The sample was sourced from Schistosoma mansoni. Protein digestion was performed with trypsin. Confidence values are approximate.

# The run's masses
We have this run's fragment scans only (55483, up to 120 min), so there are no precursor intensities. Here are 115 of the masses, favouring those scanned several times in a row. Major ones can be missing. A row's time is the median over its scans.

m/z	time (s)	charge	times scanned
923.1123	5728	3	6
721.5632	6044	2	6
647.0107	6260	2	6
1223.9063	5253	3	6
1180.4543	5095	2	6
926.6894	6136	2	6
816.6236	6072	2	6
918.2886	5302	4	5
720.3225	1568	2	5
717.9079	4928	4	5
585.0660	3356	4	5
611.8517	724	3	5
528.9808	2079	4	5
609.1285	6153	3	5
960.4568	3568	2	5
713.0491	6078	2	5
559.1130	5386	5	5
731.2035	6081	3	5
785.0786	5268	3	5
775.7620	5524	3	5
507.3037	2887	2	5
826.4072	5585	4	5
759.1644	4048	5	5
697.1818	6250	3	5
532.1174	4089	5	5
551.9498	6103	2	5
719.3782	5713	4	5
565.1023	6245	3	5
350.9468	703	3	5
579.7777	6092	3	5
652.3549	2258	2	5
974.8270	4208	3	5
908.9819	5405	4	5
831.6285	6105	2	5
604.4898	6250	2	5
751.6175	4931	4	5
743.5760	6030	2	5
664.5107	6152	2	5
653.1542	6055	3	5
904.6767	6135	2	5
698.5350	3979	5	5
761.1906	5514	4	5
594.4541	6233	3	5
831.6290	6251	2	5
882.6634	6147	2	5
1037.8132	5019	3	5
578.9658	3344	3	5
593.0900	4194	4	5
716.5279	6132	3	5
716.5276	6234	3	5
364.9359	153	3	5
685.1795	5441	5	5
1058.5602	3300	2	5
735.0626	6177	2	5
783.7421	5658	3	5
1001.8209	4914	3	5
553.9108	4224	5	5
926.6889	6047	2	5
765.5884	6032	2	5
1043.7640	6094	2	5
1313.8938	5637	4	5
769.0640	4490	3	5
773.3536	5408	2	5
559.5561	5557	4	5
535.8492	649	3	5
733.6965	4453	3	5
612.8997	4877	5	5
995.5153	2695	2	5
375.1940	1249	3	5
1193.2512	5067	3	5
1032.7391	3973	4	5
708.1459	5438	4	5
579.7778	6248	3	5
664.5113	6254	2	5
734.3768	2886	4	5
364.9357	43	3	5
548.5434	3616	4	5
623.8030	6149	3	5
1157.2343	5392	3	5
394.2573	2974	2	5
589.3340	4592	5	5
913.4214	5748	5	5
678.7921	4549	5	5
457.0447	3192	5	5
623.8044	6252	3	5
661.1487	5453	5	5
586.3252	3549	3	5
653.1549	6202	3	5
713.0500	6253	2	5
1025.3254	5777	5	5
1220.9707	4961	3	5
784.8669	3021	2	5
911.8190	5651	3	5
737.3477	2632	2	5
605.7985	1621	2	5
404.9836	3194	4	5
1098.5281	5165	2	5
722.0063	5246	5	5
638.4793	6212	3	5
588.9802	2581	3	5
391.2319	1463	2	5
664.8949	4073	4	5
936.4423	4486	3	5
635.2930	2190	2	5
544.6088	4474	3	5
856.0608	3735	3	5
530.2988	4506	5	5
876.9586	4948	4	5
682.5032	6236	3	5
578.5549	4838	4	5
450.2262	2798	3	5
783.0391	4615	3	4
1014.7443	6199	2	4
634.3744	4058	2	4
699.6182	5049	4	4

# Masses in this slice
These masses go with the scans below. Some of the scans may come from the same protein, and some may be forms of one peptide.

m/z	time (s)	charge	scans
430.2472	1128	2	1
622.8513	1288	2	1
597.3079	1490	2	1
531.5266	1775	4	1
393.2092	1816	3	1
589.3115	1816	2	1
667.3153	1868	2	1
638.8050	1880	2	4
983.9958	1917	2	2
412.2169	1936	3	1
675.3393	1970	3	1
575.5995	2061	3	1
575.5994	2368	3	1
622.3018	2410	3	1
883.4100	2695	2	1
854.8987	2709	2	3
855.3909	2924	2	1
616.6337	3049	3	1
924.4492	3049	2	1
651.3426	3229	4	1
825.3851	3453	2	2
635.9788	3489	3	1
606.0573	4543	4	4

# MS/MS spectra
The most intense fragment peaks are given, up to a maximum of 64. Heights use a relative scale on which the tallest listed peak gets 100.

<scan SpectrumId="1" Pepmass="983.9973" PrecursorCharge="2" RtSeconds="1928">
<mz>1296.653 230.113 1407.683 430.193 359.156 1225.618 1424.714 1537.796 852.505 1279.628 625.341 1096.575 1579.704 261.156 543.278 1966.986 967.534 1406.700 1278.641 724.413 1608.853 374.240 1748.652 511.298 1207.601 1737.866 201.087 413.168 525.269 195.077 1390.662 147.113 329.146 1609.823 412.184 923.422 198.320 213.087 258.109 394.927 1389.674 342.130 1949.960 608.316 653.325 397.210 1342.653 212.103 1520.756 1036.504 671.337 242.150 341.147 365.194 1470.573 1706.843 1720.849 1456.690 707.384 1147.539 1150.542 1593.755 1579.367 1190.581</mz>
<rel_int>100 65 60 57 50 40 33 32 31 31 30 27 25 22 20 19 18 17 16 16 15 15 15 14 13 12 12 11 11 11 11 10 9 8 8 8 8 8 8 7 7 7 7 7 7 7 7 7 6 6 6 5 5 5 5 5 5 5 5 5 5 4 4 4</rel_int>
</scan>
Peaks accounted for: y11 1296.65 | b2 230.11 | y12-NH3 1407.68 | b4 430.19 | b3 359.16 | y10 1225.62 | y12 1424.71 | y13 1537.80 | y7 852.51 | y11-NH3 1279.63 | y5 625.34 | y9 1096.58 | y2 261.16 | b5 543.28 | precursor 1966.99 | y8 967.53 | y12-H2O 1406.70 | y11-H2O 1278.64 | y6 724.41 | y3 374.24 | y4 511.30 | y10-H2O 1207.60 | y15 1737.87 | int EA 201.09 | b4-NH3 413.17 | b5-H2O 525.27 | y1 147.11 | int QEA 329.15 | b4-H2O 412.18 | b2-NH3 213.09 | int QE 258.11 | b3-NH3 342.13 | y5-NH3 608.32 | b6-H2O 653.33 | b12 1342.65 | b2-H2O 212.10 | b6 671.34 | int LQ 242.15 | b3-H2O 341.15 | int NHL 365.19 | b15 1706.84 | y15-NH3 1720.85 | b13 1456.69 | y6-NH3 707.38 | b14 1593.76
ID: TQEALQAEEDKVNHLNK [99%]

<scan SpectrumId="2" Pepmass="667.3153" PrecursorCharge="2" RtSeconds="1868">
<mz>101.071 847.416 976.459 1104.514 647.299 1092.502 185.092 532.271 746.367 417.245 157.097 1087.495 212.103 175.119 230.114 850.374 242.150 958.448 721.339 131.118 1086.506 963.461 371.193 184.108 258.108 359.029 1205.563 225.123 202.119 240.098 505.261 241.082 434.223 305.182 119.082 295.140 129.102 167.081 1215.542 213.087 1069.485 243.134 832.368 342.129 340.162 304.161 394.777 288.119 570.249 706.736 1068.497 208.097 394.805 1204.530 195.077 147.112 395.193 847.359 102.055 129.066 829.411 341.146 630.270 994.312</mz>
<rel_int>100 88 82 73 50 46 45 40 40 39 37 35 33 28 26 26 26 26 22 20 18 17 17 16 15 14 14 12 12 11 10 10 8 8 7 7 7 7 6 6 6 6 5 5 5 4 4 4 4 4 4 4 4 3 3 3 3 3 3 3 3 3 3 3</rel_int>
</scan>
Peaks accounted for: a1 101.07 | y7 847.42 | y8 976.46 | y9 1104.51 | y5 647.30 | y4 532.27 | y6 746.37 | y3 417.25 | y9-NH3 1087.50 | b2-H2O 212.10 | y1 175.12 | b2 230.11 | y8-H2O 958.45 | y9-H2O 1086.51 | int QE 258.11 | y10 1205.56 | int LE-H2O 225.12 | a2 202.12 | int QE-H2O 240.10 | int LE 243.13 | b3-H2O 340.16 | y2 304.16 | b5-H2O 570.25 | E immonium 102.06 | b1 129.07 | y7-H2O 829.41 | b3-NH3 341.15 | y5-NH3 630.27
ID: (cam)-ATQETVDDLER [85%]

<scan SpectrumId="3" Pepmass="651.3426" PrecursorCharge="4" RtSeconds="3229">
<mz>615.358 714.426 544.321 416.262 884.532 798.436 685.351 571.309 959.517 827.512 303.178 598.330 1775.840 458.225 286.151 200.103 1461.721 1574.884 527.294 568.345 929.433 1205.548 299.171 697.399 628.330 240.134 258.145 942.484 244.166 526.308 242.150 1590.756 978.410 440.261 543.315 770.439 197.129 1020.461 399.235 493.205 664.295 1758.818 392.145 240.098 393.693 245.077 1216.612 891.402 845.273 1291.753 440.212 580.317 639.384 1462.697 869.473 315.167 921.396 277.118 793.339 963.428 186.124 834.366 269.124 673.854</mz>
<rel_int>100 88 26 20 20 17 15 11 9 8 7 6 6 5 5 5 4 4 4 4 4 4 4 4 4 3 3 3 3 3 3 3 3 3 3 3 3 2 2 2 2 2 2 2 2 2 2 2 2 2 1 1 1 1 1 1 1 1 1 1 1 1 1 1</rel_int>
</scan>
Peaks accounted for: y5 615.36 | y6 714.43 | y4 544.32 | y3 416.26 | y8 884.53 | b8 798.44 | b7 685.35 | b5 571.31 | y7 827.51 | y2 303.18 | y5-NH3 598.33 | b17 1775.84 | b4 458.23 | y2-NH3 286.15 | int AQ 200.10 | b14 1461.72 | y4-NH3 527.29 | int QGL 299.17 | y6-NH3 697.40 | b6 628.33 | b2-H2O 240.13 | b2 258.15 | b10 942.48 | y4-H2O 526.31 | int QL 242.15 | b15 1590.76 | a5 543.32 | a8 770.44 | y3-NH3 399.24 | b17-NH3 1758.82 | int FED 392.15 | int ED 245.08 | b4-H2O 440.21 | int GGLS 315.17 | int FE 277.12 | int GK 186.12 | b13++ 673.85
ID: KEAEIGGLSGKFEDEQGLVAQLQR [99%]

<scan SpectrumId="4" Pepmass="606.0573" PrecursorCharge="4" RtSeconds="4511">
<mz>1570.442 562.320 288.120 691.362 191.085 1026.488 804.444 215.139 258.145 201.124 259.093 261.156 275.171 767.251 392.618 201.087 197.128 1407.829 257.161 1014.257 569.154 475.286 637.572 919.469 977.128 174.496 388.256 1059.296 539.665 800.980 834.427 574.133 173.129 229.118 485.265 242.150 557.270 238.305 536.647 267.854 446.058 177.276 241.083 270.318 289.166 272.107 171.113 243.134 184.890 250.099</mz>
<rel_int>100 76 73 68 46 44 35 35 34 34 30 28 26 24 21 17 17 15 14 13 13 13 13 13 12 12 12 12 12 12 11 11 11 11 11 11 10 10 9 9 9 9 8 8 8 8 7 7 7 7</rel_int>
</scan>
Peaks accounted for: y5 562.32 | int SAE 288.12 | y6 691.36 | a2 191.09 | y7 804.44 | y2-NH3 258.15 | y2 275.17 | y2-H2O 257.16 | y4 475.29 | y8 919.47 | y3 388.26 | b3-H2O 272.11
ID: MSAEIEELKKDVEDLESSLQK [90%]

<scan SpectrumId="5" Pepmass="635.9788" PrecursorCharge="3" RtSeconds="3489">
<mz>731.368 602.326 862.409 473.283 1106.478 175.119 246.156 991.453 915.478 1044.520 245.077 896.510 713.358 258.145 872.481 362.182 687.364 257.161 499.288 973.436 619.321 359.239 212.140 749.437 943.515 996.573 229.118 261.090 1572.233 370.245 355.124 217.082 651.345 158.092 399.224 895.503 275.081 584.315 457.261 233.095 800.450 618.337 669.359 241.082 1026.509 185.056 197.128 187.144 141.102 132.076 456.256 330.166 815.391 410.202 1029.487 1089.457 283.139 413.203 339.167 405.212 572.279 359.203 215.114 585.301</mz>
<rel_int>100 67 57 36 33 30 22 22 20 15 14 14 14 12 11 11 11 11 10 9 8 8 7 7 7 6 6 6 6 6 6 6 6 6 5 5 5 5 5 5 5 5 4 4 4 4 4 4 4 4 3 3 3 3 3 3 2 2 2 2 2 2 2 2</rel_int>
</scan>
Peaks accounted for: y6 731.37 | y5 602.33 | y7 862.41 | y4 473.28 | y9 1106.48 | y1 175.12 | y2 246.16 | y8 991.45 | b8 915.48 | b9 1044.52 | int DE 245.08 | y6-H2O 713.36 | b6 687.36 | b2 257.16 | b4 499.29 | y8-H2O 973.44 | y3 359.24 | int LD 229.12 | int EM 261.09 | b3 370.25 | int ES 217.08 | y1-NH3 158.09 | y5-H2O 584.32 | int EM-CO 233.10 | b7 800.45 | b6-H2O 669.36 | b9-H2O 1026.51 | y4-NH3 456.26 | int LES 330.17 | y9-NH3 1089.46 | y5-NH3 585.30
ID: (cam)-AKLESTLDEMEENLAR [70%]

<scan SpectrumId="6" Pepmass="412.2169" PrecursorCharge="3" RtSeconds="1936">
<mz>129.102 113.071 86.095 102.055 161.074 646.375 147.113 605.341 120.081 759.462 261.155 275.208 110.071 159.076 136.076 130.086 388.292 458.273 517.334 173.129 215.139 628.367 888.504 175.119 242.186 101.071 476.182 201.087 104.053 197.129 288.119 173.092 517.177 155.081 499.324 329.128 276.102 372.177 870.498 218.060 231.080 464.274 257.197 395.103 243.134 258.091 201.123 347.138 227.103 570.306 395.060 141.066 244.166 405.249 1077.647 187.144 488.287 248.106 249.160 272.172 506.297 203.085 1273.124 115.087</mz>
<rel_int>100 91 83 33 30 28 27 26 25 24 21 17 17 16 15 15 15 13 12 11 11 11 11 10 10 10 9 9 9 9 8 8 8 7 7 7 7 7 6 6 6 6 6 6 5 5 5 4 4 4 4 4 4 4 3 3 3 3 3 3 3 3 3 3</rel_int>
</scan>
Peaks accounted for: y1-H2O 129.10 | L/I immonium 86.10 | E immonium 102.06 | a1 161.07 | y5 646.38 | y1 147.11 | y6 759.46 | y2 275.21 | y1-NH3 130.09 | y3 388.29 | y4 517.33 | y5-H2O 628.37 | y7 888.50 | b4 476.18 | M immonium 104.05 | int SAE 288.12 | y4-H2O 499.32 | b3-H2O 329.13 | b2 276.10 | int EIE 372.18 | y7-H2O 870.50 | y2-H2O 257.20 | b2-H2O 258.09 | b3 347.14 | a2 248.11
ID: (cam)-MSAEIEELKK [70%]

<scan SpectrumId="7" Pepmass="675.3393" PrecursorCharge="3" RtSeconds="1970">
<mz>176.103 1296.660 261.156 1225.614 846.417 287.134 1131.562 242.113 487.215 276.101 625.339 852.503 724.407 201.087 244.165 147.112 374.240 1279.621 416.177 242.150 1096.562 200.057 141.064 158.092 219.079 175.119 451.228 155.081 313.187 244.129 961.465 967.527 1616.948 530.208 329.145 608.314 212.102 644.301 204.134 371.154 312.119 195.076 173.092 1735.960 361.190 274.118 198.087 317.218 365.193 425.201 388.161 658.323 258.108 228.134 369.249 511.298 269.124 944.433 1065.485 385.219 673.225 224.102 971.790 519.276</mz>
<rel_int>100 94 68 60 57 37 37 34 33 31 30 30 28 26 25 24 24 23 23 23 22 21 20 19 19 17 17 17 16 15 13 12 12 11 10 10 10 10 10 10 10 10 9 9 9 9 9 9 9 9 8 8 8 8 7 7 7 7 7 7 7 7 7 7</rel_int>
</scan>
Relative to scan 1, this peptide measures about 57.02 Da heavier. The peaks in common include scan 1's y4, y5, y6, y7, y8, y9, y10 and y11. Shifted by that mass: that scan's b2 to 287.13, b3 to 416.18, b4 to 487.22.
Peaks accounted for: y11 1296.66 | y2 261.16 | y10 1225.61 | b2 287.13 | b4 487.22 | y5 625.34 | y7 852.50 | y6 724.41 | int EA 201.09 | y1 147.11 | y3 374.24 | y11-NH3 1279.62 | b3 416.18 | int LQ 242.15 | y9 1096.56 | int ALQ 313.19 | y2-NH3 244.13 | y8 967.53 | int QEA 329.15 | y5-NH3 608.31 | int EA-CO 173.09 | int NHL 365.19 | int QE 258.11 | int LN 228.13 | y4 511.30 | b2-H2O 269.12
ID: (cam)-TQEALQAEEDKVNHLNK [75%]

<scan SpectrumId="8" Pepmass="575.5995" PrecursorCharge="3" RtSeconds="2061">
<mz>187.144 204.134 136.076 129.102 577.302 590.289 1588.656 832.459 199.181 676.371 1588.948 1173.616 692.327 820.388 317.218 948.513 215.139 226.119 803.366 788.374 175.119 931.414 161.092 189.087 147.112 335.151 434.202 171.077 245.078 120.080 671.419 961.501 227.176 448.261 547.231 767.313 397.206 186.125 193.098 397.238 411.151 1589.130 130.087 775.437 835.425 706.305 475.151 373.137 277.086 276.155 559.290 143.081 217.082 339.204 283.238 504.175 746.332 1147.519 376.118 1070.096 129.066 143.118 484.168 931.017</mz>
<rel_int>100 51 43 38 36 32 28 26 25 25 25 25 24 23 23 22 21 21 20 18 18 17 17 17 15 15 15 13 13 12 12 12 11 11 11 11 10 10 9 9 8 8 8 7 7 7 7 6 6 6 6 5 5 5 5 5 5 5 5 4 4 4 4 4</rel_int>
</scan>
Peaks accounted for: a2 187.14 | y2 204.13 | y1-H2O 129.10 | y5 577.30 | y6 692.33 | y7 820.39 | y3 317.22 | b2 215.14 | y7-NH3 803.37 | y8-NH3 931.41 | y1 147.11 | y4 448.26 | y2-H2O 186.13 | y1-NH3 130.09 | b6 706.31 | int QDE 373.14 | y5-H2O 559.29 | int QDEM 504.18 | int DEM 376.12
ID: TLQSEM(ox)AQQDEMIGK [99%]

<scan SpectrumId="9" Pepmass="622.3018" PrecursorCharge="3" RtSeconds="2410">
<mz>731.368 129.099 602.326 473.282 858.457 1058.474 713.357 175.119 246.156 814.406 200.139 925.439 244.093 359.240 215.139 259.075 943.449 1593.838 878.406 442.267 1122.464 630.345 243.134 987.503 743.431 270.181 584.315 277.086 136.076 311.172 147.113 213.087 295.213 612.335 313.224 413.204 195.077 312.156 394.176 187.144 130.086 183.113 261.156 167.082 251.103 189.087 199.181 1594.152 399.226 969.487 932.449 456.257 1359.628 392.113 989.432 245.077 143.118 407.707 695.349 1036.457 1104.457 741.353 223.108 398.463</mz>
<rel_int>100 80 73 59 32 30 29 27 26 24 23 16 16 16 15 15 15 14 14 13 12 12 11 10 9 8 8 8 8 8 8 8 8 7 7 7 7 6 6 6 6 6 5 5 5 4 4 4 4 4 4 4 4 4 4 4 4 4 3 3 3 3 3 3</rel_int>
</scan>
Peaks accounted for: y6 731.37 | y5 602.33 | y4 473.28 | b8 858.46 | y9-CH4SO 1058.47 | y6-H2O 713.36 | y1 175.12 | y2 246.16 | y7-CH4SO 814.41 | b2 200.14 | int EN 244.09 | y3 359.24 | int TL 215.14 | int EM(ox)-H2O 259.08 | y8-CH4SO 943.45 | y7 878.41 | b4 442.27 | y9 1122.46 | b6 630.35 | int LE 243.13 | b9 987.50 | b7 743.43 | y5-H2O 584.32 | int EM(ox) 277.09 | b3-H2O 295.21 | b6-H2O 612.34 | b3 313.22 | int TL-CO 187.14 | b2-NH3 183.11 | int ST 189.09 | b9-H2O 969.49 | y4-NH3 456.26 | int DEM(ox) 392.11 | y8-H2O 989.43 | int DE 245.08 | y9-H2O 1104.46
ID: AKLESTLDEM(ox)EENLAR [99%]

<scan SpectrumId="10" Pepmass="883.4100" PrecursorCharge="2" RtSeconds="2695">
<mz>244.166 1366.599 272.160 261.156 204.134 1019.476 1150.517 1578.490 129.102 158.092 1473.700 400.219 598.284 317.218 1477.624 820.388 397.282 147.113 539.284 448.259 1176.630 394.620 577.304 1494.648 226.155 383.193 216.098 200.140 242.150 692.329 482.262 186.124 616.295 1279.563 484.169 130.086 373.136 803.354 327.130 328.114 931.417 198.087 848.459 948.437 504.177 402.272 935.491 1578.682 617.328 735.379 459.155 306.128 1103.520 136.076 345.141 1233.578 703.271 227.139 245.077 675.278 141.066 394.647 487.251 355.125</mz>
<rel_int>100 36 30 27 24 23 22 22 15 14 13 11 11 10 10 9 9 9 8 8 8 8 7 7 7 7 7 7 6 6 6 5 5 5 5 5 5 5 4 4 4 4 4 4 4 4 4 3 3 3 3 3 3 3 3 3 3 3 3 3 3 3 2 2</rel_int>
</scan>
Compared with scan 8, this peptide measures about 41.03 Da heavier. Shared peaks include that scan's y1, y2, y3, y4, y5, y6 and y7.
Peaks accounted for: a2 244.17 | y12 1366.60 | b2 272.16 | y2 204.13 | y9 1019.48 | y10 1150.52 | y1-H2O 129.10 | b3 400.22 | b5-H2O 598.28 | y3 317.22 | y13-NH3 1477.62 | y7 820.39 | y1 147.11 | y4 448.26 | y5 577.30 | y13 1494.65 | b3-NH3 383.19 | int QS 216.10 | int LQ 242.15 | y6 692.33 | y2-H2O 186.12 | b5 616.30 | y11 1279.56 | y1-NH3 130.09 | int QDE 373.14 | y7-NH3 803.35 | int QSE-H2O 327.13 | y8-NH3 931.42 | int QS-H2O 198.09 | y8 948.44 | int QDEM 504.18 | int QSE 345.14 | int DE 245.08 | b4 487.25 | int QDE-H2O 355.13
ID: (cam)-TLQSEMAQQDEMIGK [60%]

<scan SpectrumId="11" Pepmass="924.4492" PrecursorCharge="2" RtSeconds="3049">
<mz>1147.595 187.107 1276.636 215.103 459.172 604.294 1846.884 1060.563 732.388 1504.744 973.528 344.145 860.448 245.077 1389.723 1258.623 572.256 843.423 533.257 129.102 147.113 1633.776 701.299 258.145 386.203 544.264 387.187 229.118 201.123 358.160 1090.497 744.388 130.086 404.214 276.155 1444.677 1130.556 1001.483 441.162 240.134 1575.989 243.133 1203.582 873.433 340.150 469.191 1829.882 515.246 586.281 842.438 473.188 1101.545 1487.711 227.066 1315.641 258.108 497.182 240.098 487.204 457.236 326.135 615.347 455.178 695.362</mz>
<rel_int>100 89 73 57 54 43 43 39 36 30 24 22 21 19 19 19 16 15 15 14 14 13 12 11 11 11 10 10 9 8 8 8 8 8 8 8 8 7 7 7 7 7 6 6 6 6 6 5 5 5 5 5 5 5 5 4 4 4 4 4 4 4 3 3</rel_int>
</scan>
Peaks accounted for: y10 1147.60 | a2 187.11 | y11 1276.64 | b2 215.10 | b4 459.17 | y5 604.29 | y9 1060.56 | y6 732.39 | y13 1504.74 | y8 973.53 | b3 344.15 | y7 860.45 | int ED 245.08 | y12 1389.72 | y11-H2O 1258.62 | b5 572.26 | y7-NH3 843.42 | y4 533.26 | y1-H2O 129.10 | y1 147.11 | b6 701.30 | y2-H2O 258.15 | y3-H2O 386.20 | a5 544.26 | y3-NH3 387.19 | int VE 229.12 | int SL 201.12 | int EDL 358.16 | y1-NH3 130.09 | y3 404.21 | y2 276.16 | b13 1444.68 | b4-H2O 441.16 | int LE 243.13 | int EDL-H2O 340.15 | y4-H2O 515.25 | y5-H2O 586.28 | y7-H2O 842.44 | y13-NH3 1487.71 | int ED-H2O 227.07 | b12 1315.64 | int EQ 258.11 | int EQ-H2O 240.10 | int EDLE 487.20 | b3-H2O 326.14 | y12++ 695.36
ID: DVEDLESSLQKAEQEK [99%]

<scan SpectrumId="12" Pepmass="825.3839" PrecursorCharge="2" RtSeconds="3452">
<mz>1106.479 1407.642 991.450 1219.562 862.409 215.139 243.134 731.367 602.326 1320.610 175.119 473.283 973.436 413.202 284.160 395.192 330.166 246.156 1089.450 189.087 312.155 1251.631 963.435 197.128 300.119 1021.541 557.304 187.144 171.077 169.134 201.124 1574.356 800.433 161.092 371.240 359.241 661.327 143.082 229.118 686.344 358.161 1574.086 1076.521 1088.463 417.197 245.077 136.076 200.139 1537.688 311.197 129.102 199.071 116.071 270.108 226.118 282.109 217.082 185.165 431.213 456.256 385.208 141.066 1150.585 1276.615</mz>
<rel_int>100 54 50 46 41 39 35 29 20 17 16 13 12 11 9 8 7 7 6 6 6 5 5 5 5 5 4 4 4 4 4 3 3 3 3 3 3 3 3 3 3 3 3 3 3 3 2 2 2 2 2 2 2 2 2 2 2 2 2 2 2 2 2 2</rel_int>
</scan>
Against scan 9, this peptide measures about 215.13 Da lighter. Shared peaks include scan 9's y1, y2, y3, y4, y5 and y6.
Peaks accounted for: y9 1106.48 | y12 1407.64 | y8 991.45 | y10 1219.56 | y7 862.41 | a2 215.14 | b2 243.13 | y6 731.37 | y5 602.33 | y11 1320.61 | y1 175.12 | y4 473.28 | y8-H2O 973.44 | b4-H2O 413.20 | b3 330.17 | y2 246.16 | y9-NH3 1089.45 | int ST 189.09 | b3-H2O 312.16 | int ST-H2O 171.08 | int LD-CO 201.12 | int ST-CO 161.09 | y3 359.24 | int LD 229.12 | int LDE 358.16 | y9-H2O 1088.46 | int STLD 417.20 | int DE 245.08 | int ES-H2O 199.07 | int ES 217.08 | b4 431.21 | y4-NH3 456.26
ID: LESTLDEMEENLAR [90%]

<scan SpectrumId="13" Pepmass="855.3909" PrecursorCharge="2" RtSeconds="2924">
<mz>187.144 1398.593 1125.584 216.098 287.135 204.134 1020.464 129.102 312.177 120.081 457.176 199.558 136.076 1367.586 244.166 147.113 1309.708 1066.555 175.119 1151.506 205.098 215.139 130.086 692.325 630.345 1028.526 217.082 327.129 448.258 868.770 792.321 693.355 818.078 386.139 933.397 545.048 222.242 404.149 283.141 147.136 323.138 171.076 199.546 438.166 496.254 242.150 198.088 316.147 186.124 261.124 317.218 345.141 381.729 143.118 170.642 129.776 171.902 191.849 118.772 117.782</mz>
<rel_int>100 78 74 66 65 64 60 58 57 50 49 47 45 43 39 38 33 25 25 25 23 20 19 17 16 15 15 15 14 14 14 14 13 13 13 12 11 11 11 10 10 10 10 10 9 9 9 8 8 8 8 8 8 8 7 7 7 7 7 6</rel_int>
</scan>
Against scan 8, the neutral mass is about 15.01 Da lighter. The peaks in common include that scan's b2, y1, y2, y3, y4 and y6.
Peaks accounted for: a2 187.14 | y2 204.13 | y9 1020.46 | y1-H2O 129.10 | y12 1367.59 | y1 147.11 | y10 1151.51 | b2 215.14 | y1-NH3 130.09 | y6 692.33 | int QSE-H2O 327.13 | y4 448.26 | y2-H2O 186.12 | y3 317.22 | int QSE 345.14
ID: TLQSEMAQ(deam)QDEMIGK [50%]; or TLQSEMAQQ(deam)DEMIGK [45%]
The fragments leave the site open.

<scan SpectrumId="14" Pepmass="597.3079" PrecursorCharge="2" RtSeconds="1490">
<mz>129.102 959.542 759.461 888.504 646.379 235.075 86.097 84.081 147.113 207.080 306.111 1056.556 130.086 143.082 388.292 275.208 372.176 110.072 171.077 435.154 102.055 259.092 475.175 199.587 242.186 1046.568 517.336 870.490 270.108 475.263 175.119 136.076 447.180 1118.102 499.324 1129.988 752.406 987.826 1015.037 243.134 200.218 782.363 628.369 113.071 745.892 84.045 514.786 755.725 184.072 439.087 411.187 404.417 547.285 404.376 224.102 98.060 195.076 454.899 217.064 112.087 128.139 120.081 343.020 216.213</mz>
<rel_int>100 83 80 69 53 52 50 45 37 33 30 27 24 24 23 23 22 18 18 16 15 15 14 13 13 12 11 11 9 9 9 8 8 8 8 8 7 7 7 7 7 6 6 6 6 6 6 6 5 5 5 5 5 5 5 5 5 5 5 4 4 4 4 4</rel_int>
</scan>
Peaks accounted for: y1-H2O 129.10 | y8 959.54 | y6 759.46 | y7 888.50 | y5 646.38 | b2 235.08 | L/I immonium 86.10 | K-NH3 immonium 84.08 | y1 147.11 | a2 207.08 | b3 306.11 | y1-NH3 130.09 | y3 388.29 | y2 275.21 | int EIE 372.18 | b2-CH4SO 171.08 | b4 435.15 | E immonium 102.06 | int EE 259.09 | int LK 242.19 | y9 1046.57 | y4 517.34 | y7-H2O 870.49 | y4-H2O 499.32 | int EI 243.13 | y5-H2O 628.37 | E-H2O immonium 84.05 | y9-H2O++ 514.79 | b2-H2O 217.06
ID: M(ox)SAEIEELKK [99%]

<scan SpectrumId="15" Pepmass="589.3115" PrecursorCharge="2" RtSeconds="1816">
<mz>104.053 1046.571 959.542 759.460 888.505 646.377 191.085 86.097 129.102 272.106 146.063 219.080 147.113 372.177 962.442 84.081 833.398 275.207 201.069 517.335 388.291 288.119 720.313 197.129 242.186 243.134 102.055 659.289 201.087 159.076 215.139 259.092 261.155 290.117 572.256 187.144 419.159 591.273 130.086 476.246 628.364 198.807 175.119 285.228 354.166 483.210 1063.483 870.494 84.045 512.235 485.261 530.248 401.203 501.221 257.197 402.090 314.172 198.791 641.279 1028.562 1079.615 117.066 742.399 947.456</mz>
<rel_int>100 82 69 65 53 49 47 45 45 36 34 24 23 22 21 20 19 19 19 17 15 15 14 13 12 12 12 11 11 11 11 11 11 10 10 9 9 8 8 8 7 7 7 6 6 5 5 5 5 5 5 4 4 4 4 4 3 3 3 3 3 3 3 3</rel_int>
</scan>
Relative to scan 14, this peptide measures about 15.99 Da lighter. The peaks in common include scan 14's y2, y3, y4, y5, y6, y7, y8 and y9. Shifted by that mass: scan 14's b2 to 219.08, b3 to 290.12, b4 to 419.16.
Peaks accounted for: M immonium 104.05 | y9 1046.57 | y8 959.54 | y6 759.46 | y7 888.51 | y5 646.38 | a2 191.09 | L/I immonium 86.10 | y1-H2O 129.10 | b3-H2O 272.11 | b2 219.08 | y1 147.11 | int EIE 372.18 | K-NH3 immonium 84.08 | y2 275.21 | b2-H2O 201.07 | y4 517.34 | y3 388.29 | int SAE 288.12 | int LK 242.19 | int EI 243.13 | E immonium 102.06 | int AE 201.09 | int SA 159.08 | int EE 259.09 | b3 290.12 | b4 419.16 | y1-NH3 130.09 | y5-H2O 628.36 | int EIE-H2O 354.17 | y7-H2O 870.49 | E-H2O immonium 84.05 | int IEEL 485.26 | int SAEI 401.20 | int EIEE 501.22 | y2-H2O 257.20 | int AEI 314.17 | y9-H2O 1028.56
ID: MSAEIEELKK [99%]
Probably mixed in: ITELEDTAER (2+, m/z 588.79): y1 175.12 | b2 215.14 | y4 476.25 | y5 591.27 | y6 720.31 | y7 833.40 | y8 962.44 | y9 1063.48

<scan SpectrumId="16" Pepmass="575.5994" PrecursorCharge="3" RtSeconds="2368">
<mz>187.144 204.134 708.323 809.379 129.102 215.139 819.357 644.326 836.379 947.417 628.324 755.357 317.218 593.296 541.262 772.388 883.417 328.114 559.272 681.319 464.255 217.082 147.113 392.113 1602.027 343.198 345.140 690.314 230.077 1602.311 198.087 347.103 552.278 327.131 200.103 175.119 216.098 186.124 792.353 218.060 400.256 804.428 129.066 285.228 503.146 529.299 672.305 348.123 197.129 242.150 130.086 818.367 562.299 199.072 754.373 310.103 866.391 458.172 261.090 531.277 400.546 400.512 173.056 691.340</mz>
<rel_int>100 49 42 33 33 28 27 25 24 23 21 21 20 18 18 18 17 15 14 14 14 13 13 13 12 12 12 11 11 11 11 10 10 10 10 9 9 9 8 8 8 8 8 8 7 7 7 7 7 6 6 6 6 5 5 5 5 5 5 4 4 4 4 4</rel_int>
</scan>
The same precursor as scan 8, but 5 min later. A modification may sit on another residue here, which would move the fragments between the two sites. The peaks in common include scan 8's b2, y1, y2 and y3.
Peaks accounted for: a2 187.14 | y2 204.13 | y6 708.32 | y1-H2O 129.10 | b2 215.14 | y7-NH3 819.36 | y6-CH4SO 644.33 | y7 836.38 | y8-NH3 947.42 | y3 317.22 | y5 593.30 | b5-H2O 541.26 | y7-CH4SO 772.39 | b5 559.27 | y4 464.26 | int SE 217.08 | y1 147.11 | int DEM(ox) 392.11 | b3 343.20 | int QSE 345.14 | b6 690.31 | int QS-H2O 198.09 | int QSE-H2O 327.13 | int AQ 200.10 | int QS 216.10 | y2-H2O 186.12 | y4-CH4SO 400.26 | y5-CH4SO 529.30 | b6-H2O 672.31 | int SEM 348.12 | b2-H2O 197.13 | int LQ 242.15 | y1-NH3 130.09 | y7-H2O 818.37 | int SE-H2O 199.07 | int EM 261.09 | a5 531.28
ID: TLQSEMAQQDEM(ox)IGK [99%]

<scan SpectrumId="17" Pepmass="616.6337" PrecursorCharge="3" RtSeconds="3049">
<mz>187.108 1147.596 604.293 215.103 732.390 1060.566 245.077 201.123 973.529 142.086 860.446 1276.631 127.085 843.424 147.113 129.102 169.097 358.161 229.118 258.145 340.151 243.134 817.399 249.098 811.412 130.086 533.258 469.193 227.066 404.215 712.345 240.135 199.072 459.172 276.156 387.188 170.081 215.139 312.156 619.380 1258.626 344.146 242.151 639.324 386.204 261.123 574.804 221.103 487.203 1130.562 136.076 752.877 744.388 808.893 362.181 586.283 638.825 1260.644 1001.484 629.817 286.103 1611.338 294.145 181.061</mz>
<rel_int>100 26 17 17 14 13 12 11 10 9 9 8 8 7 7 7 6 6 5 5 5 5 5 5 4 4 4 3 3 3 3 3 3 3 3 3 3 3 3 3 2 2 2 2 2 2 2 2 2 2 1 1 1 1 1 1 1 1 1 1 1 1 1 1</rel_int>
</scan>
The same neutral mass as scan 11, in a different charge state and at about the same time. Shared peaks include scan 11's y4, y5, y6, y7, y8, y9, y10 and y11.
Peaks accounted for: a2 187.11 | y10 1147.60 | y5 604.29 | b2 215.10 | y6 732.39 | y9 1060.57 | int ED 245.08 | int SL 201.12 | y8 973.53 | y7 860.45 | y11 1276.63 | y7-NH3 843.42 | y1 147.11 | y1-H2O 129.10 | int EDL 358.16 | int VE 229.12 | y2-H2O 258.15 | int EDL-H2O 340.15 | int LE 243.13 | y14++ 817.40 | y1-NH3 130.09 | y4 533.26 | int ED-H2O 227.07 | y3 404.22 | b4 459.17 | y2 276.16 | y3-NH3 387.19 | int LE-CO 215.14 | y11-H2O 1258.63 | b3 344.15 | int LQ 242.15 | y3-H2O 386.20 | int EDLE 487.20 | y10-NH3 1130.56 | y13++ 752.88 | y14-NH3++ 808.89 | y5-H2O 586.28 | y11++ 638.83 | y11-H2O++ 629.82
ID: DVEDLESSLQKAEQEK [99%]

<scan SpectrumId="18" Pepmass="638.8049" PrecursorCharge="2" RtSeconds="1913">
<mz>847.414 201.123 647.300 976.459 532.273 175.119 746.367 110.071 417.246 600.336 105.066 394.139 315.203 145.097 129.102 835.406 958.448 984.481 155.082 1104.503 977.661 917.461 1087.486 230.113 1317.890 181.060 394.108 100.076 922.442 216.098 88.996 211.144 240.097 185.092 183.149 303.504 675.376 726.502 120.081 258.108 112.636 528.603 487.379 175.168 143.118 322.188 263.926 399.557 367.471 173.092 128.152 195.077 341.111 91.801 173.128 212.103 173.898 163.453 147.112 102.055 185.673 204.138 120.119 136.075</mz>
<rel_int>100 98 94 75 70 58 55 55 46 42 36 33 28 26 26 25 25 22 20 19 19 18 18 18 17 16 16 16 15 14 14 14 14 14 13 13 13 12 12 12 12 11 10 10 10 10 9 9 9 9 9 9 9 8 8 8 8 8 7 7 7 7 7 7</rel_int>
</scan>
Compared with scan 2, the neutral mass is about 57.02 Da lighter. Shared peaks include scan 2's y1, y3, y4, y5, y6, y7 and y8. Shifted by that mass: scan 2's b2 to 173.09.
Peaks accounted for: y7 847.41 | int TV 201.12 | y5 647.30 | y8 976.46 | y4 532.27 | y1 175.12 | y6 746.37 | y3 417.25 | a2 145.10 | y8-H2O 958.45 | b2-H2O 155.08 | y9-NH3 1087.49 | int TQ 230.11 | int QE-H2O 240.10 | int QE 258.11 | b2 173.09 | int TV-CO 173.13 | int TQ-H2O 212.10 | E immonium 102.06
ID: ATQETVDDLER [99%]

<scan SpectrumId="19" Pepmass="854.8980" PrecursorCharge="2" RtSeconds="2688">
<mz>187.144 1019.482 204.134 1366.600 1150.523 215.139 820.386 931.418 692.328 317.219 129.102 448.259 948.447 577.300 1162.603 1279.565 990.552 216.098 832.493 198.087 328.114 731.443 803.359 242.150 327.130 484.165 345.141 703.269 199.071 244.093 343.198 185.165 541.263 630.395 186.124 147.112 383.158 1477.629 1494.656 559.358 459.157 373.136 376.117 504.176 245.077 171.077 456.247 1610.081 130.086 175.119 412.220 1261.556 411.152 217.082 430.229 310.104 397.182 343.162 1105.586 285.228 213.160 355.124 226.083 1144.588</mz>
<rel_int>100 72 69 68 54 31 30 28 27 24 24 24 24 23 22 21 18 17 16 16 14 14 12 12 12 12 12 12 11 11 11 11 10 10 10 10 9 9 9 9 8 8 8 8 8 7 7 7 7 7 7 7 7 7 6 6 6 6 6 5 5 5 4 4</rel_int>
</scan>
Against scan 16, this peptide measures about 15.99 Da lighter. Shared peaks include scan 16's b2, b3, y1, y2 and y3. Moved by the same mass: that scan's y4 to 448.26, y5 to 577.30, y6 to 692.33, y7 to 820.39.
Peaks accounted for: a2 187.14 | y9 1019.48 | y2 204.13 | y12 1366.60 | y10 1150.52 | b2 215.14 | y7 820.39 | y8-NH3 931.42 | y6 692.33 | y3 317.22 | y1-H2O 129.10 | y4 448.26 | y8 948.45 | y5 577.30 | y11 1279.57 | int QS 216.10 | int QS-H2O 198.09 | y7-NH3 803.36 | int LQ 242.15 | int QSE-H2O 327.13 | int QSE 345.14 | int SE-H2O 199.07 | int QD 244.09 | b3 343.20 | b5-H2O 541.26 | y2-H2O 186.12 | y1 147.11 | y13-NH3 1477.63 | y13 1494.66 | int QDE 373.14 | int DEM 376.12 | int QDEM 504.18 | int DE 245.08 | y1-NH3 130.09 | b4-H2O 412.22 | int SE 217.08 | b4 430.23 | int QDE-H2O 355.12
ID: TLQSEMAQQDEMIGK [99%]

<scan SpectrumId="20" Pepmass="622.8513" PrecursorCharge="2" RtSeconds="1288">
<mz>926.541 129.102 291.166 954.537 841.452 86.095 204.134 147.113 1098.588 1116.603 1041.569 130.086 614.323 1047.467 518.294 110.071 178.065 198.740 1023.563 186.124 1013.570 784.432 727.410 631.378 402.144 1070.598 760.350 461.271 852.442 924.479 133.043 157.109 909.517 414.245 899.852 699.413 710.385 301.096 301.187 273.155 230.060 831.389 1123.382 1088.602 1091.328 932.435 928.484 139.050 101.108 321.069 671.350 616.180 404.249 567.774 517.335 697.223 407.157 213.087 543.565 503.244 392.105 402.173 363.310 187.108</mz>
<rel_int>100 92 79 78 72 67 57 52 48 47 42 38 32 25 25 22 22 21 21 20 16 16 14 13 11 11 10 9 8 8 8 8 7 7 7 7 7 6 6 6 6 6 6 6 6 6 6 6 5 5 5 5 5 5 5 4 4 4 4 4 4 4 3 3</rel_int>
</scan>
Peaks accounted for: a9 926.54 | y1-H2O 129.10 | y3 291.17 | b9 954.54 | b8 841.45 | L/I immonium 86.10 | y2 204.13 | y1 147.11 | b11 1098.59 | b10 1041.57 | y1-NH3 130.09 | b5 614.32 | y6 518.29 | b10-H2O 1023.56 | y2-H2O 186.12 | a10 1013.57 | b7 784.43 | b6 727.41 | y7 631.38 | a11 1070.60 | y5 461.27 | b3 414.25 | a6 699.41 | b6-NH3 710.39 | y3-H2O 273.16 | y11 1088.60 | K immonium 101.11 | y4 404.25 | y2-NH3 187.11
ID: RKEAEIGGLSGK [99%]

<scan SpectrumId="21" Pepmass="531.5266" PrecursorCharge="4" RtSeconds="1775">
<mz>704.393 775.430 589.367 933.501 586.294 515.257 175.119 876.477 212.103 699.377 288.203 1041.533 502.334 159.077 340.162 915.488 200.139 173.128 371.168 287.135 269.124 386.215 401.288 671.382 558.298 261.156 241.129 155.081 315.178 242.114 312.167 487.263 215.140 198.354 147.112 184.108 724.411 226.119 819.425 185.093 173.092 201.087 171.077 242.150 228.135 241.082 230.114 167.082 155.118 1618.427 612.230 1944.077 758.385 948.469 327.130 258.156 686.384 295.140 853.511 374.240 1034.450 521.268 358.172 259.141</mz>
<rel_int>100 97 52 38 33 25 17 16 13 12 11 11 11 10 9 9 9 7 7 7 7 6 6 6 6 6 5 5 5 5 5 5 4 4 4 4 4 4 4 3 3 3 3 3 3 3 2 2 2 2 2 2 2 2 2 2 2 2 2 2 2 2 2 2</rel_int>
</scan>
Against scan 1, the neutral mass is about 156.10 Da heavier. Shared peaks include scan 1's y1, y2, y3 and y6. Shifted by that mass: scan 1's b2 to 386.22 (b3 here), b3 to 515.26 (b4 here), b4 to 586.29 (b5 here), b5 to 699.38 (b6 here).
Peaks accounted for: b5 586.29 | b4 515.26 | b6 699.38 | b3 386.22 | a6 671.38 | a5 558.30 | y2 261.16 | b2-NH3 241.13 | a4 487.26 | y1 147.11 | y6 724.41 | b2 258.16 | y3 374.24
ID: RTQEALQAEEDKVNHLNK [99%]

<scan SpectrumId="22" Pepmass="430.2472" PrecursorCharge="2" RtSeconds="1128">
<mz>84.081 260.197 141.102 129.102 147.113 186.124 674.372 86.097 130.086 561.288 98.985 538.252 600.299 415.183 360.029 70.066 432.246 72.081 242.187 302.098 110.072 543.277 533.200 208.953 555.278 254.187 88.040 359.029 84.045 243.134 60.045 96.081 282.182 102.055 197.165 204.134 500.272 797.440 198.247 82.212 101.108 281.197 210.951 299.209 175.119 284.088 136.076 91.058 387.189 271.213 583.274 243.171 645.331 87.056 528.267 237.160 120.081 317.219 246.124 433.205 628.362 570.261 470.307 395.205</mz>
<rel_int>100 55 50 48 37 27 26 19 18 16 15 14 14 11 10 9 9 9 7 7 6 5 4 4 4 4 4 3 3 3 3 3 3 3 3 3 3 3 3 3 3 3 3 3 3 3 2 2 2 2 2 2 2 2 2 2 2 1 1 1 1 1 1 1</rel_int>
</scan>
Peaks accounted for: K-NH3 immonium 84.08 | y2 260.20 | y1-H2O 129.10 | y1 147.11 | b1 186.12 | y6 674.37 | L/I immonium 86.10 | y1-NH3 130.09 | y5 561.29 | b5 600.30 | int LEGD 415.18 | y4 432.25 | y2-H2O 242.19 | int EGD 302.10 | y5-H2O 543.28 | D immonium 88.04 | E-H2O immonium 84.05 | b2-NH3 282.18 | E immonium 102.06 | K immonium 101.11 | b2-H2O 281.20 | b2 299.21 | int EGD-H2O 284.09 | a2 271.21 | b5-NH3 583.27 | y2-NH3 243.17
ID: (cam)-KLEGDLK [85%]

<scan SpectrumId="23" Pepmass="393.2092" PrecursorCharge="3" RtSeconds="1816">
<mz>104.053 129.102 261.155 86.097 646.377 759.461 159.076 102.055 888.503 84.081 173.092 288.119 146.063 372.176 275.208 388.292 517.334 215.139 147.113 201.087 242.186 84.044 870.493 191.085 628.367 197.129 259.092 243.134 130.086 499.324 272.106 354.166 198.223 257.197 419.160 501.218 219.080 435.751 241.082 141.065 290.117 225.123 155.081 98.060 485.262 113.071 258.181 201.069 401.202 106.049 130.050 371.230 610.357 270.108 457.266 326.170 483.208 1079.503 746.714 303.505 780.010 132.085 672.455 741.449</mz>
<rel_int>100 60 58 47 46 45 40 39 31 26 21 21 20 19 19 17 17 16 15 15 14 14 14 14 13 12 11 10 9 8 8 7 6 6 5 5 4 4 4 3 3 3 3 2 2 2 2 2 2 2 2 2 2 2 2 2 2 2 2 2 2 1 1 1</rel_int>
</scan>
The same neutral mass as scan 15, in a different charge state and at about the same time. Shared peaks include that scan's b4, y1, y2, y3, y4, y5, y6 and y7.
Peaks accounted for: M immonium 104.05 | y1-H2O 129.10 | L/I immonium 86.10 | y5 646.38 | y6 759.46 | int SA 159.08 | E immonium 102.06 | y7 888.50 | K-NH3 immonium 84.08 | int AE-CO 173.09 | int SAE 288.12 | int EIE 372.18 | y2 275.21 | y3 388.29 | y4 517.33 | int EI-CO 215.14 | y1 147.11 | int AE 201.09 | int LK 242.19 | E-H2O immonium 84.04 | y7-H2O 870.49 | a2 191.09 | y5-H2O 628.37 | int EE 259.09 | int EI 243.13 | y1-NH3 130.09 | y4-H2O 499.32 | b3-H2O 272.11 | int EIE-H2O 354.17 | y2-H2O 257.20 | b4 419.16 | int EIEE 501.22 | b2 219.08 | y7-H2O++ 435.75 | int EE-H2O 241.08 | int SA-H2O 141.07 | b3 290.12 | int EI-H2O 225.12 | int IEEL 485.26 | y2-NH3 258.18 | b2-H2O 201.07 | int SAEI 401.20 | y6-H2O++ 371.23 | int SAE-H2O 270.11 | y6-H2O 741.45
ID: MSAEIEELKK [99%]

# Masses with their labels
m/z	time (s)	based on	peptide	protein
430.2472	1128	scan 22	(cam)-KLEGDLK	Paramyosin (A0A3Q0KIP4)
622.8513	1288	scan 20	RKEAEIGGLSGK	Paramyosin (A0A3Q0KIP4)
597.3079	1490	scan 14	M(ox)SAEIEELKK	Paramyosin (A0A3Q0KIP4)
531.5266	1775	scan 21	RTQEALQAEEDKVNHLNK	Paramyosin (A0A3Q0KIP4)
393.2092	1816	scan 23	MSAEIEELKK	Paramyosin (A0A3Q0KIP4)
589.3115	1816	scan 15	MSAEIEELKK	Paramyosin (A0A3Q0KIP4)
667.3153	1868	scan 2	(cam)-ATQETVDDLER	Paramyosin (A0A3Q0KIP4)
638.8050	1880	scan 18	ATQETVDDLER	Paramyosin (A0A3Q0KIP4)
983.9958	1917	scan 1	TQEALQAEEDKVNHLNK	Paramyosin (A0A3Q0KIP4)
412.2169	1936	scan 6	(cam)-MSAEIEELKK (uncertain)	Paramyosin (A0A3Q0KIP4), if the peptide is right
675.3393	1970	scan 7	(cam)-TQEALQAEEDKVNHLNK (uncertain)	Paramyosin (A0A3Q0KIP4), if the peptide is right
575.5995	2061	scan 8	TLQSEM(ox)AQQDEMIGK	Paramyosin (A0A3Q0KIP4)
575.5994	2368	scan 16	TLQSEMAQQDEM(ox)IGK	Paramyosin (A0A3Q0KIP4)
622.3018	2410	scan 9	AKLESTLDEM(ox)EENLAR	Paramyosin (A0A3Q0KIP4)
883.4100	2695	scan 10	(cam)-TLQSEMAQQDEMIGK (uncertain)	Paramyosin (A0A3Q0KIP4), if the peptide is right
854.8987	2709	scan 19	TLQSEMAQQDEMIGK	Paramyosin (A0A3Q0KIP4)
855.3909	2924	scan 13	TLQSEMAQ(deam)QDEMIGK (site uncertain)	Paramyosin (A0A3Q0KIP4)
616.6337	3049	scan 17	DVEDLESSLQKAEQEK	Paramyosin (A0A3Q0KIP4)
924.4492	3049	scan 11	DVEDLESSLQKAEQEK	Paramyosin (A0A3Q0KIP4)
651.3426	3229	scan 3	KEAEIGGLSGKFEDEQGLVAQLQR	Paramyosin (A0A3Q0KIP4)
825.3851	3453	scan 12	LESTLDEMEENLAR	Paramyosin (A0A3Q0KIP4)
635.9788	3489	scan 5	(cam)-AKLESTLDEMEENLAR (uncertain)	Paramyosin (A0A3Q0KIP4), if the peptide is right
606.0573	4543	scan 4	MSAEIEELKKDVEDLESSLQK	Paramyosin (A0A3Q0KIP4)

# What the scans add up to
- Scans 1, 2, 3, 4, 8, 9, 11, 12, 13, 14, 15, 16, 17, 18, 19, 20, 21, 22 and 23: 12 peptides of Paramyosin (A0A3Q0KIP4). These scans cover residues 929-954, 963-977, 991-1008, 1011-1026, 1040-1057 and 1068-1092 of its 1946 residues. Scans 5, 6, 7 and 10 may belong here too.